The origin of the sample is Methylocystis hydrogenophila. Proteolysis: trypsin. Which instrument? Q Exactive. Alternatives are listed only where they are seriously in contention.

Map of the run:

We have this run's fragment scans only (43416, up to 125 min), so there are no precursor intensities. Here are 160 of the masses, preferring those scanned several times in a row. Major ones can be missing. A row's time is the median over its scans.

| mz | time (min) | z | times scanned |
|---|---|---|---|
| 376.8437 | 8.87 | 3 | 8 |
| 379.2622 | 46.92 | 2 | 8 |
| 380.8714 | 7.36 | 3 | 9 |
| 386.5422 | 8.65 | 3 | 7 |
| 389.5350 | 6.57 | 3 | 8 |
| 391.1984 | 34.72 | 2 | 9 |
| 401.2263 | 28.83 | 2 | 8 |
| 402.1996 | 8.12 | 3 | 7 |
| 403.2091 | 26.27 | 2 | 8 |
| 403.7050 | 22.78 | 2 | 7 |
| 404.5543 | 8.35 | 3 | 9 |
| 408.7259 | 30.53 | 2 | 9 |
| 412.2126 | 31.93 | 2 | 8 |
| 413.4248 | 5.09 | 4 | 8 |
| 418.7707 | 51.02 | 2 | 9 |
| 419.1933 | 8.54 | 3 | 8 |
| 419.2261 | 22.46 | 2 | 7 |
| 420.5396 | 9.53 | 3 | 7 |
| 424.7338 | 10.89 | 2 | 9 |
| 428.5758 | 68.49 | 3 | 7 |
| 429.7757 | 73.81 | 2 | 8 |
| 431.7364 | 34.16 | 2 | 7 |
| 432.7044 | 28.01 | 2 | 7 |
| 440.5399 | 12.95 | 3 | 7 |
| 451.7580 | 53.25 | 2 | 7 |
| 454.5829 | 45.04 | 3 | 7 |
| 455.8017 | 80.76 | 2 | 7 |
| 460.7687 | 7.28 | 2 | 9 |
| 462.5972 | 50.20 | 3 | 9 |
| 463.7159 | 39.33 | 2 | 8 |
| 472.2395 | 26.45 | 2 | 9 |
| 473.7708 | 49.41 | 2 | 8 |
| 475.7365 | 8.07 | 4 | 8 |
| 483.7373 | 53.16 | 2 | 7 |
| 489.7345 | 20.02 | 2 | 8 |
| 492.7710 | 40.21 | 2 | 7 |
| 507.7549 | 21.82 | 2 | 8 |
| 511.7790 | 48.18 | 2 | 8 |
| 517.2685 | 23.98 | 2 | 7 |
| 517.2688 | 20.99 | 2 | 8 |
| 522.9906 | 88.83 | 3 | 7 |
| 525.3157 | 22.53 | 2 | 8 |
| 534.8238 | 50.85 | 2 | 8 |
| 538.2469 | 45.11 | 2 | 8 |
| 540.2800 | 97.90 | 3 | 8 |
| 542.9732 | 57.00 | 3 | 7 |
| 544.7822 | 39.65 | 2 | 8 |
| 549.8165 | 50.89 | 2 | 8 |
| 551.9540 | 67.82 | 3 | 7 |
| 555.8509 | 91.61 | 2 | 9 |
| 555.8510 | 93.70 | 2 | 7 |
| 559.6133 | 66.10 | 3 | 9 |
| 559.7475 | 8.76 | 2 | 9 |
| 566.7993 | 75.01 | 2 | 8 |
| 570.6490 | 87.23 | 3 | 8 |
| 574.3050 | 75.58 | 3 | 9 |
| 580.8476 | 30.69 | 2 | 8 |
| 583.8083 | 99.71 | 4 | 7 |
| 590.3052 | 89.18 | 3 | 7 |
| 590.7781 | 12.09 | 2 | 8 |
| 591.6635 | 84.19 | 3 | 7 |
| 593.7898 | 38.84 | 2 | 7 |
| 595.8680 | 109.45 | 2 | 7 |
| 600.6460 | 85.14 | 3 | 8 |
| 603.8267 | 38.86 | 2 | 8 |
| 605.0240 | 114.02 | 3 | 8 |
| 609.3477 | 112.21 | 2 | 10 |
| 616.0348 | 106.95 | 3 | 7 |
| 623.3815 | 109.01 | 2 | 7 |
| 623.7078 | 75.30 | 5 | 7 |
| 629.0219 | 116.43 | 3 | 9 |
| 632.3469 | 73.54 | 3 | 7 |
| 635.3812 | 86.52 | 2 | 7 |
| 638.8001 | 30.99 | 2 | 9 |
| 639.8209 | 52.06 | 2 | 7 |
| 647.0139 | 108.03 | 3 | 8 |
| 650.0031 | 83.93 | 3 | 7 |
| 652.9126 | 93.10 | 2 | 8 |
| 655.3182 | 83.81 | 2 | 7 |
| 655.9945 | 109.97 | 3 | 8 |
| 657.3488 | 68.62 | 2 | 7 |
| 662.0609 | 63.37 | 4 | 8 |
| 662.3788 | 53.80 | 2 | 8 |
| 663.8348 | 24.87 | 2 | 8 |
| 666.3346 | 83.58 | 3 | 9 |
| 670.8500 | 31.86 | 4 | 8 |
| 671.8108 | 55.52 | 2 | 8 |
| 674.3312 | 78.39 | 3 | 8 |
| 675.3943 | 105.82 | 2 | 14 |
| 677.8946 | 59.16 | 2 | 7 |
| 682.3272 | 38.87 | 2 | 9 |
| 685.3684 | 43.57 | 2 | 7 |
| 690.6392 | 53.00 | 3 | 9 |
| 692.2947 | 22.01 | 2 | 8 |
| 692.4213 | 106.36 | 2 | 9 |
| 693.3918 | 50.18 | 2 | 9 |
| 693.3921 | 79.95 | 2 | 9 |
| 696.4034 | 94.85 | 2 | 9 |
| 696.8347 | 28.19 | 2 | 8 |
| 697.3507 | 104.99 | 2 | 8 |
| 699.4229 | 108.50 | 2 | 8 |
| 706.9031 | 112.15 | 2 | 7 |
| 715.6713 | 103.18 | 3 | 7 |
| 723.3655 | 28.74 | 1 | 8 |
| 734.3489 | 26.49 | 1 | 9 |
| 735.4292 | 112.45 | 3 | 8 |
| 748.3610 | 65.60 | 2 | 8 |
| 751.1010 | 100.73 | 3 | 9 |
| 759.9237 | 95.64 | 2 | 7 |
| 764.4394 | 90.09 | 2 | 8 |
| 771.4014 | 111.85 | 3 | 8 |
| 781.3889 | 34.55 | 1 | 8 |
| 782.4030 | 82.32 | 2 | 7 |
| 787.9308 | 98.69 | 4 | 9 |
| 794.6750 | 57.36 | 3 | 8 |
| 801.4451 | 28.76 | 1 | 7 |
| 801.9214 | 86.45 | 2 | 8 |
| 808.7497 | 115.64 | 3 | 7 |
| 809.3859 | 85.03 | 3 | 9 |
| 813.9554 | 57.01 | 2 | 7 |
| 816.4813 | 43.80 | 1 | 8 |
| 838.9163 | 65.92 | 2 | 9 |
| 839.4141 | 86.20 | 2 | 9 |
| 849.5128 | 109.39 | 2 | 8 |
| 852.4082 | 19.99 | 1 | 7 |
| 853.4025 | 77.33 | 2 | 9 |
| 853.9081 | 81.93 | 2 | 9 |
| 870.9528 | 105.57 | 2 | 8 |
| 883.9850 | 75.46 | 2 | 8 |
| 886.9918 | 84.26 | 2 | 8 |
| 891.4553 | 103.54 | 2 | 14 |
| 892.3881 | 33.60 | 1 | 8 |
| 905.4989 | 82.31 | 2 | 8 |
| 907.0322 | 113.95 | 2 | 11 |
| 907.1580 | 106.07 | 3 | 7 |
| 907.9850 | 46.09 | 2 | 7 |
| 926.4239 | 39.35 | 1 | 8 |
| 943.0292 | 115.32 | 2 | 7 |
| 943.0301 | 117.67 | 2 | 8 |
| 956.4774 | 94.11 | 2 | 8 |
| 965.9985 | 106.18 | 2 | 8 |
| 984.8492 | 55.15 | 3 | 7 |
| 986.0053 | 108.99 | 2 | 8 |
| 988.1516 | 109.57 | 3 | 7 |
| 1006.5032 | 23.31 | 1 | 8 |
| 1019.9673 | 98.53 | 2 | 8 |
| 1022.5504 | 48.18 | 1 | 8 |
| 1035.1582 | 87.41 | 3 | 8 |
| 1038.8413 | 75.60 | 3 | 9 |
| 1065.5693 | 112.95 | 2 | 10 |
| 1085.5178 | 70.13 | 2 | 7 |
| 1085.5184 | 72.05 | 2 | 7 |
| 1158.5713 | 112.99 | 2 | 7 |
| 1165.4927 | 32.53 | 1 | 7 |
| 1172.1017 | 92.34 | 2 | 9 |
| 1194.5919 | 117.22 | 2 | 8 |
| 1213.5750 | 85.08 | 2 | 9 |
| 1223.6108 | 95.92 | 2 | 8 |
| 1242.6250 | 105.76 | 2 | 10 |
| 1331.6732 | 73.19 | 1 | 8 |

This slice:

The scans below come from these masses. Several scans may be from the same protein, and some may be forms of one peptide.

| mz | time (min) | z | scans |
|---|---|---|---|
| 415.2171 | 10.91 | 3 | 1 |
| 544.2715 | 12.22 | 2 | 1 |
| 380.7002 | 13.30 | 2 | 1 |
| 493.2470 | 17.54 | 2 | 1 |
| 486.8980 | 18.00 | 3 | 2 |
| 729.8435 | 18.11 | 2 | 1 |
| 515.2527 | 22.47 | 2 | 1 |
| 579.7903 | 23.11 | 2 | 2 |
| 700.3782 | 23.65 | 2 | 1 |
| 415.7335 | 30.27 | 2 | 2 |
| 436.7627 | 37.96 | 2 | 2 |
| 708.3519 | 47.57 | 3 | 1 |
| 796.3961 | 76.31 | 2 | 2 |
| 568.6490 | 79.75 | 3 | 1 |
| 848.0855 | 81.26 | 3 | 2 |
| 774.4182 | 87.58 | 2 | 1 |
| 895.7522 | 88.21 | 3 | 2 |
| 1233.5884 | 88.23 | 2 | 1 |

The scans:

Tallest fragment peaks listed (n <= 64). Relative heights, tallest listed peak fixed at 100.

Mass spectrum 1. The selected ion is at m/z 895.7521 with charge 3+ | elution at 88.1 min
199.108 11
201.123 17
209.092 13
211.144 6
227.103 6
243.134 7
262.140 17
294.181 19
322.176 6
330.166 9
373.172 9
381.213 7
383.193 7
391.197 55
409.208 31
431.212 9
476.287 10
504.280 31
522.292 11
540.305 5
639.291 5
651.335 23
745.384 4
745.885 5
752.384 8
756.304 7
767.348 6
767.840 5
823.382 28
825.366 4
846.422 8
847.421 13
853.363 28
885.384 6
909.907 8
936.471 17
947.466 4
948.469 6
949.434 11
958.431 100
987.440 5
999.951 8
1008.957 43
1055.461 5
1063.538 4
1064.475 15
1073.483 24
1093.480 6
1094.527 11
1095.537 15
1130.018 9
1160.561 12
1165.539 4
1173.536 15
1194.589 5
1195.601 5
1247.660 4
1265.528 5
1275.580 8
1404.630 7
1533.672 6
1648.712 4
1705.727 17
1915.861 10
Annotated peaks:
262.140	y2
651.335	y5
823.382	y7
936.471	y8
1160.561	y10
1275.580	y11
1404.630	y12
1533.672	y13
1648.712	y14
1705.727	y15
853.363	y15²⁺
909.907	y16²⁺
1915.861	y17
958.431	y17²⁺
1008.957	y18²⁺
1073.483	y19²⁺
1130.018	y20²⁺
1173.536	y21²⁺
227.103	b2
540.305	b5
373.172	y3-H2O
949.434	y17-H2O²⁺
999.951	y18-H2O²⁺
1064.475	y19-H2O²⁺
209.092	b2-H2O
322.176	b3-H2O
409.208	b4-H2O
522.292	b5-H2O
752.384	b7-H2O
199.108	a2
201.123	int(IS)
211.144	int(PI)
243.134	int(LE)
330.166	int(SLE)
383.193	int(PIGD)
431.212	int(SLET)
ID: EPISLETPIGDEEDSHLGDFIEDK, probability 99%
From: RNA polymerase sigma factor RpoD (rpoD, A0ABX6EFQ5, Methylocystis rosea)

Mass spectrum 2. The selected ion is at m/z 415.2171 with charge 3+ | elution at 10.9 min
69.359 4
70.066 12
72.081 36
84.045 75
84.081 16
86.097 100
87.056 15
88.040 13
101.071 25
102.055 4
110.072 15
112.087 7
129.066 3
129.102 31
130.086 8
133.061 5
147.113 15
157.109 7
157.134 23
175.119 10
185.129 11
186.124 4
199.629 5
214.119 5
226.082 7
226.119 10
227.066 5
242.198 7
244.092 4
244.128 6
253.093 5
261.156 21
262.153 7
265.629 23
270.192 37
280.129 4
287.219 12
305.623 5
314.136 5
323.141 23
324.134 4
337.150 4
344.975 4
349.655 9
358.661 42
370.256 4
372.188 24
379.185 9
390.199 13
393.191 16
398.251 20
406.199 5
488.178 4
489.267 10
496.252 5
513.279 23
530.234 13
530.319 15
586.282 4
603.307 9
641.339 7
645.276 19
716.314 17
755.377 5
Annotated peaks:
147.113	y1
261.156	y2
390.199	y3
489.267	y4
603.307	y5
270.192	b2
398.251	b3
199.629	b3²⁺
513.279	b4
641.339	b5
755.377	b6
129.102	y1-H2O
130.086	y1-NH3
244.128	y2-NH3
372.188	y3-H2O
586.282	y5-NH3
496.252	b4-NH3
242.198	a2
370.256	a3
72.081	immonium V
84.045	immonium E-H2O
84.081	immonium K-NH3
86.097	immonium L/I
87.056	immonium N
88.040	immonium D
101.071	immonium Q
102.055	immonium E
112.087	immonium R-NH3
ID: RLQDQNVENK, probability 99%
From: RNA polymerase sigma factor RpoD (rpoD, A0ABX6EFQ5, Methylocystis rosea)

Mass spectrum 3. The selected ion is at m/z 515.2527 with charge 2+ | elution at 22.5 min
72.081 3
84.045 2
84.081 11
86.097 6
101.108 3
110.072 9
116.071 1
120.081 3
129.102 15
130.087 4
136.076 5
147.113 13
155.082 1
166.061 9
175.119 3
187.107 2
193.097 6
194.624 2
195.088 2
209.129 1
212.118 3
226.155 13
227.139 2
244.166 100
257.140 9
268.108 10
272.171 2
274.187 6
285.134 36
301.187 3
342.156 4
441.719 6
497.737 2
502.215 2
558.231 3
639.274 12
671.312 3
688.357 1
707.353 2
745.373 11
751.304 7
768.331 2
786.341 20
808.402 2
Annotated peaks:
147.113	y1
244.166	y2
688.357	y6
745.373	y7
441.719	y8²⁺
285.134	b2
342.156	b3
558.231	b5
671.312	b6
786.341	b7
129.102	y1-H2O
130.087	y1-NH3
226.155	y2-H2O
227.139	y2-NH3
768.331	b7-H2O
257.140	a2
195.088	int(HG)
84.045	immonium E-H2O
84.081	immonium K-NH3
86.097	immonium L/I
101.108	immonium K
110.072	immonium H
120.081	immonium F
ID: FHGSELDPK, probability 99%
From: RNA polymerase sigma factor RpoD (rpoD, A0ABX6EFQ5, Methylocystis rosea)

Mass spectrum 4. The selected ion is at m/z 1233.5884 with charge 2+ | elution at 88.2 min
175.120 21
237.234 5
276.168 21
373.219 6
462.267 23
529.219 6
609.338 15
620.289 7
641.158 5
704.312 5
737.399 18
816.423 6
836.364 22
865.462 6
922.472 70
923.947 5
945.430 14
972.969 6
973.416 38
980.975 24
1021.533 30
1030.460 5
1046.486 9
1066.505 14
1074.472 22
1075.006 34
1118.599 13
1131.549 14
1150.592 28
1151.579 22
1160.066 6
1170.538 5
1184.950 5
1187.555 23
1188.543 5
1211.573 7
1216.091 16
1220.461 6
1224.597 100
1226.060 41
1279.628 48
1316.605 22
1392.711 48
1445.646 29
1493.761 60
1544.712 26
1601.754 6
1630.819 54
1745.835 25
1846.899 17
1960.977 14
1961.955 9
Annotated peaks:
175.120	y1
276.168	y2
462.267	y4
609.338	y5
737.399	y6
865.462	y7
922.472	y8
1021.533	y9
1150.592	y10
1279.628	y11
1392.711	y12
1493.761	y13
1630.819	y14
1745.835	y15
1846.899	y16
923.947	y16²⁺
980.975	y17²⁺
1075.006	y19²⁺
1131.549	y20²⁺
1160.066	y21²⁺
620.289	b6
836.364	b8
973.416	b9
1074.472	b10
1187.555	b11
1316.605	b12
1445.646	b13
1544.712	b14
1601.754	b15
1046.486	b19²⁺
1066.505	y19-NH3²⁺
704.312	b7-NH3
1170.538	b11-NH3
945.430	a9
1224.597	prec-H2O²⁺
ID: FGIGMNTDHTLEEVGQQFSVTR, probability 99%
From: RNA polymerase sigma factor RpoD (rpoD, A0ABX6EFQ5, Methylocystis rosea)

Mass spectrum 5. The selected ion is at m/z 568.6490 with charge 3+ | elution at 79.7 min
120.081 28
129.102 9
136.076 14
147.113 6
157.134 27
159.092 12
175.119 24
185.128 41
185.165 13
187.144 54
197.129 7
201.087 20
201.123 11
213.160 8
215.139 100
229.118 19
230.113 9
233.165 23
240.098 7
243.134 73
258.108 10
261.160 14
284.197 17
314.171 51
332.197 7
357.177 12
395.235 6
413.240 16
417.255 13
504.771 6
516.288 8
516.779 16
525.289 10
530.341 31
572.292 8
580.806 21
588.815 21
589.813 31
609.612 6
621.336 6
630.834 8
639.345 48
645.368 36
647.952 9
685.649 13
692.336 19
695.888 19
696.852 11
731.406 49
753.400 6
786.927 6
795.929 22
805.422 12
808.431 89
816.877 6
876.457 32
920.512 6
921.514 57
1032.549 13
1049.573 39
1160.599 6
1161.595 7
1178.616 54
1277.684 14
Annotated peaks:
175.119	y1
417.255	y3
530.341	y4
645.368	y5
808.431	y6
921.514	y7
1049.573	y8
525.289	y8²⁺
1178.616	y9
589.813	y9²⁺
1277.684	y10
639.345	y10²⁺
695.888	y11²⁺
731.406	y12²⁺
795.929	y13²⁺
243.134	b2
314.171	b3
1032.549	y8-NH3
516.288	y8-H2O²⁺
516.779	y8-NH3²⁺
1160.599	y9-H2O
1161.595	y9-NH3
580.806	y9-H2O²⁺
630.834	y10-NH3²⁺
786.927	y13-H2O²⁺
215.139	a2
157.134	int(AL-CO)
185.128	int(AL)
185.165	int(LV-CO)
201.087	int(EA)
201.123	int(VE-CO)
213.160	int(LV)
229.118	int(VE)
230.113	int(EQ-CO)
240.098	int(EQ-H2O)
258.108	int(EQ)
284.197	int(ALV)
357.177	int(VEQ)
413.240	int(EALV)
136.076	immonium Y
ID: IEALVEQLYDINKR, probability 99%
From: RNA polymerase sigma factor RpoD (rpoD, A0ABX6EFQ5, Methylocystis rosea)

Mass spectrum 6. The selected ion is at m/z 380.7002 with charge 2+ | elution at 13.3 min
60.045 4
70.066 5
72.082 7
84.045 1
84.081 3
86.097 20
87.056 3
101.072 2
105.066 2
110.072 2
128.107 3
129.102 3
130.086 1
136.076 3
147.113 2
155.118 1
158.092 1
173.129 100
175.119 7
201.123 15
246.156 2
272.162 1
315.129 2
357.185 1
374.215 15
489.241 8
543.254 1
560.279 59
Annotated peaks:
175.119	y1
246.156	y2
374.215	y3
489.241	y4
560.279	y5
201.123	b2
272.162	b3
158.092	y1-NH3
357.185	y3-NH3
543.254	y5-NH3
60.045	a1
173.129	a2
315.129	int(ADQ)
84.045	immonium Q-NH3
86.097	immonium L/I
101.072	immonium Q
ID: SIADQAR, probability 99%
From: RNA polymerase sigma factor RpoD (rpoD, A0ABX6EFQ5, Methylocystis rosea)

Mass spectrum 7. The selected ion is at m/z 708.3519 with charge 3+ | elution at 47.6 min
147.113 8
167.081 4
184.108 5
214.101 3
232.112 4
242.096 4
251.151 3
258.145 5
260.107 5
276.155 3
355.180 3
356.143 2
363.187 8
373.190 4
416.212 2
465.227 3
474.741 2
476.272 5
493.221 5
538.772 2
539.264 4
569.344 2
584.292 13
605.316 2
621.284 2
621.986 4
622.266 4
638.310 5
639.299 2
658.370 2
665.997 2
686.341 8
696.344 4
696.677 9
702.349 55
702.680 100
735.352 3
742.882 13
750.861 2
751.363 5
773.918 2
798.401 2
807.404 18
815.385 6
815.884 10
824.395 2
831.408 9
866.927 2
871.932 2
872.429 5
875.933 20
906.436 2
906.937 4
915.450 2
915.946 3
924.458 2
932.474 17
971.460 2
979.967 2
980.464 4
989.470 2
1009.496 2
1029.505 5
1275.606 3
Annotated peaks:
147.113	y1
276.155	y2
363.187	y3
476.272	y4
605.316	y5
831.408	y7
416.212	y7²⁺
1029.505	y9
686.341	y12²⁺
742.882	y13²⁺
807.404	y14²⁺
875.933	y15²⁺
584.292	y15³⁺
621.986	y16³⁺
260.107	b2
373.190	b3
824.395	b14²⁺
924.458	b16²⁺
258.145	y2-H2O
798.401	y14-H2O²⁺
866.927	y15-H2O²⁺
242.096	b2-H2O
355.180	b3-H2O
493.221	b4-NH3
621.284	b5-H2O
622.266	b5-NH3
735.352	b6-NH3
474.741	b8-NH3²⁺
538.772	b9-H2O²⁺
539.264	b9-NH3²⁺
1275.606	b11-NH3
638.310	b11-NH3²⁺
750.861	b13-H2O²⁺
751.363	b13-NH3²⁺
815.385	b14-H2O²⁺
815.884	b14-NH3²⁺
871.932	b15-H2O²⁺
872.429	b15-NH3²⁺
915.450	b16-H2O²⁺
915.946	b16-NH3²⁺
979.967	b17-H2O²⁺
980.464	b17-NH3²⁺
232.112	a2
702.349	prec-H2O³⁺
702.680	prec-NH3³⁺
251.151	int(LH)
356.143	int(PEE)
ID: QMLHEIGREPTPEELSEK, probability 99%
From: RNA polymerase sigma factor RpoD (rpoD, A0ABX6EFQ5, Methylocystis rosea)

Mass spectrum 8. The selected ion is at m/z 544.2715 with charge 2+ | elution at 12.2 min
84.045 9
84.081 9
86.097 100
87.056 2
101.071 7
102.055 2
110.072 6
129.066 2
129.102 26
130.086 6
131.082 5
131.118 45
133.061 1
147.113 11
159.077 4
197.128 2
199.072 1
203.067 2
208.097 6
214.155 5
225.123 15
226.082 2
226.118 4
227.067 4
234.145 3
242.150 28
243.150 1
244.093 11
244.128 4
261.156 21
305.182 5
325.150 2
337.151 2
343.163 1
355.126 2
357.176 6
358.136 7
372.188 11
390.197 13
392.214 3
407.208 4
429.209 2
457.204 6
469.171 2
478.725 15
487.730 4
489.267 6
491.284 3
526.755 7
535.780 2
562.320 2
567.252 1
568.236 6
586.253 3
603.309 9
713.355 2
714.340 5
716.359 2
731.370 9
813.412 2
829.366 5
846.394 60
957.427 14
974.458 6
Relative to scan 2, the neutral mass is about 156.10 Da lighter. The peaks in common include scan 2's y1, y2, y3, y4 and y5. Moved by the same mass: that scan's b3 to 242.150 (b2 here), b4 to 357.176 (b3 here).
Annotated peaks:
147.113	y1
261.156	y2
390.197	y3
489.267	y4
603.309	y5
731.370	y6
846.394	y7
974.458	y8
487.730	y8²⁺
242.150	b2
357.176	b3
129.102	y1-H2O
130.086	y1-NH3
244.128	y2-NH3
372.188	y3-H2O
713.355	y6-H2O
714.340	y6-NH3
829.366	y7-NH3
957.427	y8-NH3
478.725	y8-H2O²⁺
225.123	b2-NH3
214.155	a2
244.093	int(QD)
325.150	int(NVE-H2O)
343.163	int(NVE)
358.136	int(DQN)
457.204	int(DQNV)
84.045	immonium E-H2O
84.081	immonium K-NH3
86.097	immonium L/I
87.056	immonium N
101.071	immonium Q
102.055	immonium E
ID: LQDQNVENK, probability 99%
From: RNA polymerase sigma factor RpoD (rpoD, A0ABX6EFQ5, Methylocystis rosea)

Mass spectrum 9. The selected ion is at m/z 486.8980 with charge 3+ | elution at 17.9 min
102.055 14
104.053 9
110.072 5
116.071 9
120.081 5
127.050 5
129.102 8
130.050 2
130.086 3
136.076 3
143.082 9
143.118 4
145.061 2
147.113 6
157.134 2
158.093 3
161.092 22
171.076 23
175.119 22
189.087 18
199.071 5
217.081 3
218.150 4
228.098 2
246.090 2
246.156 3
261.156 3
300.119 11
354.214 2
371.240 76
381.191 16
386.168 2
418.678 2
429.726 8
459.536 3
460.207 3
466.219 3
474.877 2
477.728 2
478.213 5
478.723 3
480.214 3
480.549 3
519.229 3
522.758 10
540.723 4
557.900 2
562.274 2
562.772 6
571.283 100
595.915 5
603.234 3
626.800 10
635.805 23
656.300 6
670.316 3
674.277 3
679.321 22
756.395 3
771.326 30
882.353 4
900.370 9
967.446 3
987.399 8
Annotated peaks:
175.119	y1
371.240	y3
429.726	y7²⁺
522.758	y9²⁺
571.283	y10²⁺
381.191	y10³⁺
635.805	y11²⁺
679.321	y12²⁺
189.087	b2
158.093	y1-NH3
354.214	y3-NH3
478.723	y8-NH3²⁺
562.274	y10-H2O²⁺
562.772	y10-NH3²⁺
626.800	y11-H2O²⁺
670.316	y12-H2O²⁺
171.076	b2-H2O
300.119	b3-H2O
478.213	b9-H2O²⁺
161.092	a2
199.071	int(SE-H2O)
217.081	int(SE)
656.300	int(PADRTD)
102.055	immonium E
ID: TSEPADRTDDPVR, probability 99%
From: RNA polymerase sigma factor RpoD (rpoD, A0ABX6EFQ5, Methylocystis rosea)

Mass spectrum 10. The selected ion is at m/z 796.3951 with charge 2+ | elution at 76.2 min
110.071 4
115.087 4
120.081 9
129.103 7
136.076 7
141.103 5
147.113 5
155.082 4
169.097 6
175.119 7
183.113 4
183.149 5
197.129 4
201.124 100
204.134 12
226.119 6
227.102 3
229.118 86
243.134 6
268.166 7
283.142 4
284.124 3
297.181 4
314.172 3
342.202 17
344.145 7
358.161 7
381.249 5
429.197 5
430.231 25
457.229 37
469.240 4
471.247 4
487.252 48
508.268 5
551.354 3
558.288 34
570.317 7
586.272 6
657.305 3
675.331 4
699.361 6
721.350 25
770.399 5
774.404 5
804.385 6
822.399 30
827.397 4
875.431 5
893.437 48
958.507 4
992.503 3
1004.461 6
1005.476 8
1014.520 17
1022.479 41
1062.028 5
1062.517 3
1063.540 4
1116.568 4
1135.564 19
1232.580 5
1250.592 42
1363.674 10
Annotated peaks:
147.113	y1
204.134	y2
430.231	y4
487.252	y5
558.288	y6
721.350	y7
822.399	y8
893.437	y9
1022.479	y10
1135.564	y11
1250.592	y12
1363.674	y13
229.118	b2
342.202	b3
457.229	b4
570.317	b5
699.361	b6
770.399	b7
129.103	y1-H2O
469.240	y5-H2O
804.385	y8-H2O
875.431	y9-H2O
1004.461	y10-H2O
1232.580	y12-H2O
201.124	a2
155.082	int(GP)
226.119	int(AGP)
227.102	int(PE)
243.134	int(LE)
284.124	int(GPE)
314.172	int(LEA)
358.161	int(DLE)
429.197	int(DLEA)
471.247	int(IDLE)
136.076	immonium Y
ID: DIIDLEATYAGPEGK, probability 99%
From: RNA polymerase sigma factor RpoD (rpoD, A0ABX6EFQ5, Methylocystis rosea)

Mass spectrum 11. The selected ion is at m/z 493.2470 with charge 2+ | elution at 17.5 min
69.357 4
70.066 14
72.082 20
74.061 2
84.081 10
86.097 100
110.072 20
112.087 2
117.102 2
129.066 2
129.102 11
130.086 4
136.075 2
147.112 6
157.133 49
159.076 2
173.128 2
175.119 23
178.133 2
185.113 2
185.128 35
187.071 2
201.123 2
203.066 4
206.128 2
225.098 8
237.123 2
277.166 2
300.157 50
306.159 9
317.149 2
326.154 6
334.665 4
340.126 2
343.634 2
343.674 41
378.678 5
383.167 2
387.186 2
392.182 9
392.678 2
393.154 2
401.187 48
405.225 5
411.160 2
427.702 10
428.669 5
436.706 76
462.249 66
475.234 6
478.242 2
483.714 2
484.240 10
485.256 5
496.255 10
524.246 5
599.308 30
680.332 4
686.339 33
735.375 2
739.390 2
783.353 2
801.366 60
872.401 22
Annotated peaks:
175.119	y1
306.159	y2
405.225	y3
462.249	y4
599.308	y5
686.339	y6
343.674	y6²⁺
801.366	y7
401.187	y7²⁺
872.401	y8
436.706	y8²⁺
185.128	b2
300.157	b3
387.186	b4
524.246	b5
680.332	b7
334.665	y6-H2O²⁺
783.353	y7-H2O
392.182	y7-H2O²⁺
392.678	y7-NH3²⁺
427.702	y8-H2O²⁺
157.133	a2
484.240	prec-H2O²⁺
159.076	int(AD-CO)
187.071	int(AD)
203.066	int(DS)
225.098	int(SH)
340.126	int(DSH)
411.160	int(ADSH)
72.082	immonium V
86.097	immonium L/I
110.072	immonium H
112.087	immonium R-NH3
ID: LADSHGVMR, probability 99%
From: RNA polymerase sigma factor RpoD (rpoD, A0ABX6EFQ5, Methylocystis rosea)

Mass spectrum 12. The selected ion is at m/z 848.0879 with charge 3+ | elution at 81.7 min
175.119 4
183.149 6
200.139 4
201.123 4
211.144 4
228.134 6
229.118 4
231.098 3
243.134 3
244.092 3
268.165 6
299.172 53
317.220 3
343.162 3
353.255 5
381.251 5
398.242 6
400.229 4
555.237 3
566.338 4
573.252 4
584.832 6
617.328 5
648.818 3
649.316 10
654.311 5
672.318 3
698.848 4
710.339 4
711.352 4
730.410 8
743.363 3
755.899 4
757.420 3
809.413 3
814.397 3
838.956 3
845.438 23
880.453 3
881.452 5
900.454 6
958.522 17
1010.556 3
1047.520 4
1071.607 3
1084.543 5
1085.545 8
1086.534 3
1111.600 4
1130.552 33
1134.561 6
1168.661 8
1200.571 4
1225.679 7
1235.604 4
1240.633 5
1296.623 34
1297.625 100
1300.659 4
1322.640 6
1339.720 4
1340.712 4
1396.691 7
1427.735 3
Annotated peaks:
317.220	y3
617.328	y6
730.410	y7
845.438	y8
958.522	y9
1071.607	y10
1168.661	y11
584.832	y11²⁺
1225.679	y12
1340.712	y13
1427.735	y14
900.454	y18²⁺
229.118	b2
343.162	b3
573.252	b5
672.318	b6
743.363	b7
814.397	b8
555.237	b5-H2O
654.311	b6-H2O
201.123	a2
268.165	int(GPL)
381.251	int(GPLL)
ID: VENETVAATEASDGPLLDLNDAAVK, probability 99%
From: RNA polymerase sigma factor RpoD (rpoD, A0ABX6EFQ5, Methylocystis rosea)

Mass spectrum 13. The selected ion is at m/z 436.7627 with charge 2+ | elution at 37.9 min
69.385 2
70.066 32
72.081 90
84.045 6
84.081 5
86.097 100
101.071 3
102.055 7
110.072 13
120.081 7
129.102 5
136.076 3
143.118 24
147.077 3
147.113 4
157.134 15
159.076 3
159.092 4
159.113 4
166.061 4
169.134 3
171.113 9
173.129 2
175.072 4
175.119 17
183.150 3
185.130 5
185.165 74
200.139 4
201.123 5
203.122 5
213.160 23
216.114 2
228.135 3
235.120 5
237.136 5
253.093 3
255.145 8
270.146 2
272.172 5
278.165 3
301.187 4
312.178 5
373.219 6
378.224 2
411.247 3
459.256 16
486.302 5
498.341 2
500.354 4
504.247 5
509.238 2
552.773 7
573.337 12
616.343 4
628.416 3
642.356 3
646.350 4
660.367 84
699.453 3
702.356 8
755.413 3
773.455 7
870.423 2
Annotated peaks:
175.119	y1
272.172	y2
373.219	y3
486.302	y4
573.337	y5
660.367	y6
773.455	y7
213.160	b2
255.145	y2-NH3
278.165	y5-H2O²⁺
642.356	y6-H2O
378.224	y7-H2O²⁺
185.165	a2
147.077	int(SS-CO)
173.129	int(LS-CO)
175.072	int(SS)
201.123	int(LS)
70.066	immonium P
72.081	immonium V
86.097	immonium L/I
ID: VLSSLTPR, probability 99%
From: RNA polymerase sigma factor RpoD (rpoD, A0ABX6EFQ5, Methylocystis rosea)

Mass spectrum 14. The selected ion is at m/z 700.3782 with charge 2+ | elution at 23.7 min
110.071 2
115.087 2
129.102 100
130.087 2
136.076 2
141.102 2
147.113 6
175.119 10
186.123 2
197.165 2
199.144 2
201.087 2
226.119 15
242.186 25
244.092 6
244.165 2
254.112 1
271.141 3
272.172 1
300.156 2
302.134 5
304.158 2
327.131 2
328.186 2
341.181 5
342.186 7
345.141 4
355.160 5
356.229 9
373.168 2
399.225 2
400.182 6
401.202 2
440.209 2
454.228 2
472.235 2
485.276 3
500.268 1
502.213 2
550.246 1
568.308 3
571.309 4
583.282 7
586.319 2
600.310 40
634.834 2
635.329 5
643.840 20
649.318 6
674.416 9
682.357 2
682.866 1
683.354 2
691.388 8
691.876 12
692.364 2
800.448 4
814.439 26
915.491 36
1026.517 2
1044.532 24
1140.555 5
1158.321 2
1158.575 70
Annotated peaks:
175.119	y1
304.158	y2
600.310	y5
814.439	y7
915.491	y8
1044.532	y9
1158.575	y10
643.840	y11²⁺
242.186	b2
356.229	b3
485.276	b4
586.319	b5
800.448	b7
583.282	y5-NH3
683.354	y6-H2O
1026.517	y9-H2O
1140.555	y10-H2O
634.834	y11-H2O²⁺
635.329	y11-NH3²⁺
568.308	b5-H2O
691.876	prec-NH3²⁺
244.092	int(NE)
327.131	int(NET-H2O)
345.141	int(NET)
ID: LKNETLTPAQER, probability 99%
From: RNA polymerase sigma factor RpoD (rpoD, A0ABX6EFQ5, Methylocystis rosea)

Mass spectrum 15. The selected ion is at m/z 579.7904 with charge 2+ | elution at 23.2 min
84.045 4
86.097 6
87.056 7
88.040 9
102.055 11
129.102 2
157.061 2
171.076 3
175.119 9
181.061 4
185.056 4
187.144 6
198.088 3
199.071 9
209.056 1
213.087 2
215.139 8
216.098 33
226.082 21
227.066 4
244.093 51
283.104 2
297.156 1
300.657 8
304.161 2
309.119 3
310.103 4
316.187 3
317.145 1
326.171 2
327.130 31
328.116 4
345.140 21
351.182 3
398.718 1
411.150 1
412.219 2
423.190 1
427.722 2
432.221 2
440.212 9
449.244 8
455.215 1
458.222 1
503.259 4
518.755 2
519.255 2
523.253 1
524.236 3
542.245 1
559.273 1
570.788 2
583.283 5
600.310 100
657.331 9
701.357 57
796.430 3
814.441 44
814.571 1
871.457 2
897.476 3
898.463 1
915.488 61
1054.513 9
Against scan 14, this peptide measures about 241.18 Da lighter. Recurring here: that scan's y1, y2, y5, y7 and y8. Shifted by that mass: that scan's b5 to 345.140 (b3 here), b7 to 559.273 (b5 here).
Annotated peaks:
175.119	y1
304.161	y2
432.221	y3
503.259	y4
600.310	y5
300.657	y5²⁺
701.357	y6
351.182	y6²⁺
814.441	y7
915.488	y8
244.093	b2
345.140	b3
458.222	b4
559.273	b5
583.283	y5-NH3
796.430	y7-H2O
398.718	y7-H2O²⁺
897.476	y8-H2O
898.463	y8-NH3
449.244	y8-H2O²⁺
226.082	b2-H2O
227.066	b2-NH3
327.130	b3-H2O
328.116	b3-NH3
440.212	b4-H2O
542.245	b5-NH3
87.056	a1
216.098	a2
317.145	a3
570.788	prec-H2O²⁺
187.144	int(TL-CO)
215.139	int(TL)
297.156	int(PAQ)
316.187	int(TLT)
84.045	immonium E-H2O
86.097	immonium L/I
102.055	immonium E
ID: NETLTPAQER, probability 99%
From: RNA polymerase sigma factor RpoD (rpoD, A0ABX6EFQ5, Methylocystis rosea)

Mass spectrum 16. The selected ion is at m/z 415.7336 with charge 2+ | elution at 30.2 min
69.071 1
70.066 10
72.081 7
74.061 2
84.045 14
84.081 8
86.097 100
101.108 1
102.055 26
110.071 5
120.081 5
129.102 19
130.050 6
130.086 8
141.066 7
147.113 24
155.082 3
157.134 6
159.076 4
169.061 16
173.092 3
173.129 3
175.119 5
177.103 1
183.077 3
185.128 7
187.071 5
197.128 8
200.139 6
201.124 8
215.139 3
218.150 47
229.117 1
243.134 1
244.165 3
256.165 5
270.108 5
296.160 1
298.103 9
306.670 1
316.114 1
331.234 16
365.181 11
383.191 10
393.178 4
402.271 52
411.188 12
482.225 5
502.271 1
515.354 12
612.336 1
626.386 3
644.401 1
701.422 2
Annotated peaks:
147.113	y1
218.150	y2
331.234	y3
402.271	y4
515.354	y5
644.401	y6
701.422	y7
187.071	b2
316.114	b3
129.102	y1-H2O
130.086	y1-NH3
200.139	y2-H2O
201.124	y2-NH3
626.386	y6-H2O
169.061	b2-H2O
298.103	b3-H2O
411.188	b4-H2O
482.225	b5-H2O
102.055	a1
159.076	a2
157.134	int(IA-CO)
185.128	int(IA)
215.139	int(EI-CO)
243.134	int(EI)
256.165	int(AIA)
84.045	immonium E-H2O
84.081	immonium K-NH3
86.097	immonium L/I
101.108	immonium K
ID: EGEIAIAK, probability 50%; or EGELALAK, probability 50%
From: RNA polymerase sigma factor RpoD (rpoD, A0ABX6EFQ5, Methylocystis rosea)

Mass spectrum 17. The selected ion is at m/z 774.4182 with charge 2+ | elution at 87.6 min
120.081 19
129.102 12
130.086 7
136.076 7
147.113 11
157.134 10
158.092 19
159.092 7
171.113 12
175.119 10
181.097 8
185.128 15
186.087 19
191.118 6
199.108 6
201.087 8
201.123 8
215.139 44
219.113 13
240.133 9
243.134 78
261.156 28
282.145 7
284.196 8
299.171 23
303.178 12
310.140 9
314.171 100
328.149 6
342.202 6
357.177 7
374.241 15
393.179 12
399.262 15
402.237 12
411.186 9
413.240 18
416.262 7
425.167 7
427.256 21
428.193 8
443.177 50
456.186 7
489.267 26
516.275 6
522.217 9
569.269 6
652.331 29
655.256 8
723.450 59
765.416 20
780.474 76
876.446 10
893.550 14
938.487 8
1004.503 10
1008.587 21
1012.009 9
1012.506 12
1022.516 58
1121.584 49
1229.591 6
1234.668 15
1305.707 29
Relative to scan 5, this peptide measures about 156.10 Da lighter. Shared peaks include scan 5's b2 and b3. Moved by the same mass: scan 5's y3 to 261.156 (y2 here), y4 to 374.241 (y3 here), y5 to 489.267 (y4 here), y6 to 652.331 (y5 here), y7 to 765.416 (y6 here).
Annotated peaks:
147.113	y1
261.156	y2
374.241	y3
489.267	y4
652.331	y5
765.416	y6
1022.516	y8
1121.584	y9
1234.668	y10
1305.707	y11
243.134	b2
314.171	b3
427.256	b4
129.102	y1-H2O
130.086	y1-NH3
876.446	y7-NH3
1004.503	y8-H2O
215.139	a2
399.262	a4
157.134	int(AL-CO)
185.128	int(AL)
201.087	int(EA)
284.196	int(ALV)
342.202	int(LVE)
357.177	int(VEQ)
413.240	int(EALV)
136.076	immonium Y
ID: IEALVEQLYDINK, probability 99%
From: RNA polymerase sigma factor RpoD (rpoD, A0ABX6EFQ5, Methylocystis rosea)

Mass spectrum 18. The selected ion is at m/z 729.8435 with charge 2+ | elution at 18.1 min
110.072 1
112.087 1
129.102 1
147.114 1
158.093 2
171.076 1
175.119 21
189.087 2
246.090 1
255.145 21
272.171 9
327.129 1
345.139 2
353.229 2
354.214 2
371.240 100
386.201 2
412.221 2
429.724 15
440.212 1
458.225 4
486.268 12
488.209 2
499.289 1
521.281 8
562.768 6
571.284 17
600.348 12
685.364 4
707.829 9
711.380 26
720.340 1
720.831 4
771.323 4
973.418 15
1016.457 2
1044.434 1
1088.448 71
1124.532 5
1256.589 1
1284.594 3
The same neutral mass as scan 9, at another charge and at about the same time. Recurring here: that scan's b2, y1, y3, y7²⁺ and y10²⁺.
Annotated peaks:
175.119	y1
371.240	y3
486.268	y4
429.724	y7²⁺
571.284	y10²⁺
189.087	b2
973.418	b9
1088.448	b10
158.093	y1-NH3
353.229	y3-H2O
354.214	y3-NH3
1124.532	y10-NH3
562.768	y10-NH3²⁺
171.076	b2-H2O
488.209	int(DRTD)
112.087	immonium R-NH3
ID: TSEPADRTDDPVR, probability 99%
From: RNA polymerase sigma factor RpoD (rpoD, A0ABX6EFQ5, Methylocystis rosea)

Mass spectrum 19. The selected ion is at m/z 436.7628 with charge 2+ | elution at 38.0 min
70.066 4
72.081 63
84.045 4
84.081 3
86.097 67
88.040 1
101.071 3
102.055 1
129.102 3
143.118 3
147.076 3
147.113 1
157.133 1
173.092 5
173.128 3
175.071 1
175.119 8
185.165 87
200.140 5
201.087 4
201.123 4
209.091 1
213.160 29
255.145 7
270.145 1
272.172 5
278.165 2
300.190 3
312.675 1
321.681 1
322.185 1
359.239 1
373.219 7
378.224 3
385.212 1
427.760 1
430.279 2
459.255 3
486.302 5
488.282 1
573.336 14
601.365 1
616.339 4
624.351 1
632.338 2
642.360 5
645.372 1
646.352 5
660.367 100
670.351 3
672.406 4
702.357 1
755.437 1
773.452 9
The same precursor as scan 13 and at about the same time. Shared peaks include that scan's b2, y1, y2, y3, y4, y5, y6 and y7.
Annotated peaks:
175.119	y1
272.172	y2
373.219	y3
486.302	y4
573.336	y5
660.367	y6
773.452	y7
213.160	b2
300.190	b3
255.145	y2-NH3
278.165	y5-H2O²⁺
642.360	y6-H2O
321.681	y6-H2O²⁺
755.437	y7-H2O
378.224	y7-H2O²⁺
185.165	a2
427.760	prec-H2O²⁺
147.076	int(SS-CO)
173.128	int(LS-CO)
175.071	int(SS)
201.123	int(LS)
70.066	immonium P
72.081	immonium V
86.097	immonium L/I
ID: VLSSLTPR, probability 99%
From: RNA polymerase sigma factor RpoD (rpoD, A0ABX6EFQ5, Methylocystis rosea)
Likely also present: AEALEAIR, charge 2, m/z 436.74; its peaks: b2 201.087, y3 359.239, y4 488.282, y5 601.365, y6 672.406

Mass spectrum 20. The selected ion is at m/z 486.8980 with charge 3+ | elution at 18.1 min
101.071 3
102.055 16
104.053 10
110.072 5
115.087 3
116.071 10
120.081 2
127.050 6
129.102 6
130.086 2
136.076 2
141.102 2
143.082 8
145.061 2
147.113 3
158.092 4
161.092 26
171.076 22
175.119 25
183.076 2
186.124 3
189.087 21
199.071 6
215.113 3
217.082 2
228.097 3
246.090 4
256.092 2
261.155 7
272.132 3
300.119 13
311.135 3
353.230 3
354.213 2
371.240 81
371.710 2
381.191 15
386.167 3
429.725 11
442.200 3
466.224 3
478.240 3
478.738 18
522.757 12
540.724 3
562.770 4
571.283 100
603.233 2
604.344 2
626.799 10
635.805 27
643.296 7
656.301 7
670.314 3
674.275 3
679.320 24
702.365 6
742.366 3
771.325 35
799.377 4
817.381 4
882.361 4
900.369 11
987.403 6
Same precursor as scan 9 and at about the same time. Recurring here: scan 9's y1, y3, y7²⁺, y9²⁺, y10²⁺, y10³⁺, y11²⁺ and y12²⁺.
Annotated peaks:
175.119	y1
371.240	y3
186.124	y3²⁺
429.725	y7²⁺
522.757	y9²⁺
571.283	y10²⁺
381.191	y10³⁺
635.805	y11²⁺
679.320	y12²⁺
189.087	b2
158.092	y1-NH3
353.230	y3-H2O
354.213	y3-NH3
562.770	y10-NH3²⁺
626.799	y11-H2O²⁺
670.314	y12-H2O²⁺
171.076	b2-H2O
300.119	b3-H2O
161.092	a2
199.071	int(SE-H2O)
217.082	int(SE)
656.301	int(PADRTD)
102.055	immonium E
ID: TSEPADRTDDPVR, probability 99%
From: RNA polymerase sigma factor RpoD (rpoD, A0ABX6EFQ5, Methylocystis rosea)

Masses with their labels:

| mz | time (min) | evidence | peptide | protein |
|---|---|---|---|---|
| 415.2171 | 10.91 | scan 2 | RLQDQNVENK | rpoD |
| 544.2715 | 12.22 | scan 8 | LQDQNVENK | rpoD |
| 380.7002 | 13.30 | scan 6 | SIADQAR | rpoD |
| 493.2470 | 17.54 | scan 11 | LADSHGVMR | rpoD |
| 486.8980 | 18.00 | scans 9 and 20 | TSEPADRTDDPVR | rpoD |
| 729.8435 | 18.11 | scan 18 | TSEPADRTDDPVR | rpoD |
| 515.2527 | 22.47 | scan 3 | FHGSELDPK | rpoD |
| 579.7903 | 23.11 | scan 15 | NETLTPAQER | rpoD |
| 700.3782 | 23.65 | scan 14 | LKNETLTPAQER | rpoD |
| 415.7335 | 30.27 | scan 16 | EGEIAIAK (I or L uncertain) | rpoD |
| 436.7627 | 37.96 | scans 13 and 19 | VLSSLTPR | rpoD |
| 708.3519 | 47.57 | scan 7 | QMLHEIGREPTPEELSEK | rpoD |
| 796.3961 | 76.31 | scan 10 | DIIDLEATYAGPEGK | rpoD |
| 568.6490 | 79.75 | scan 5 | IEALVEQLYDINKR | rpoD |
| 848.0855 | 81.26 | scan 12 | VENETVAATEASDGPLLDLNDAAVK | rpoD |
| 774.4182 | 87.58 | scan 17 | IEALVEQLYDINK | rpoD |
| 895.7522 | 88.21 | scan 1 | EPISLETPIGDEEDSHLGDFIEDK | rpoD |
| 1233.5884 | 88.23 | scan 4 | FGIGMNTDHTLEEVGQQFSVTR | rpoD |

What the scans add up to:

- Scans 1, 2, 3, 4, 5, 6, 7, 8, 9, 10, 11, 12, 13, 14, 15, 16, 17, 18, 19 and 20: 17 peptides of RNA polymerase sigma factor RpoD (rpoD, A0ABX6EFQ5, Methylocystis rosea). These scans cover residues 9-33, 117-129, 144-151, 190-204, 280-301, 324-337, 348-356, 363-371, 500-506, 527-544, 561-584, 605-612 and 621-642 of its 671 residues.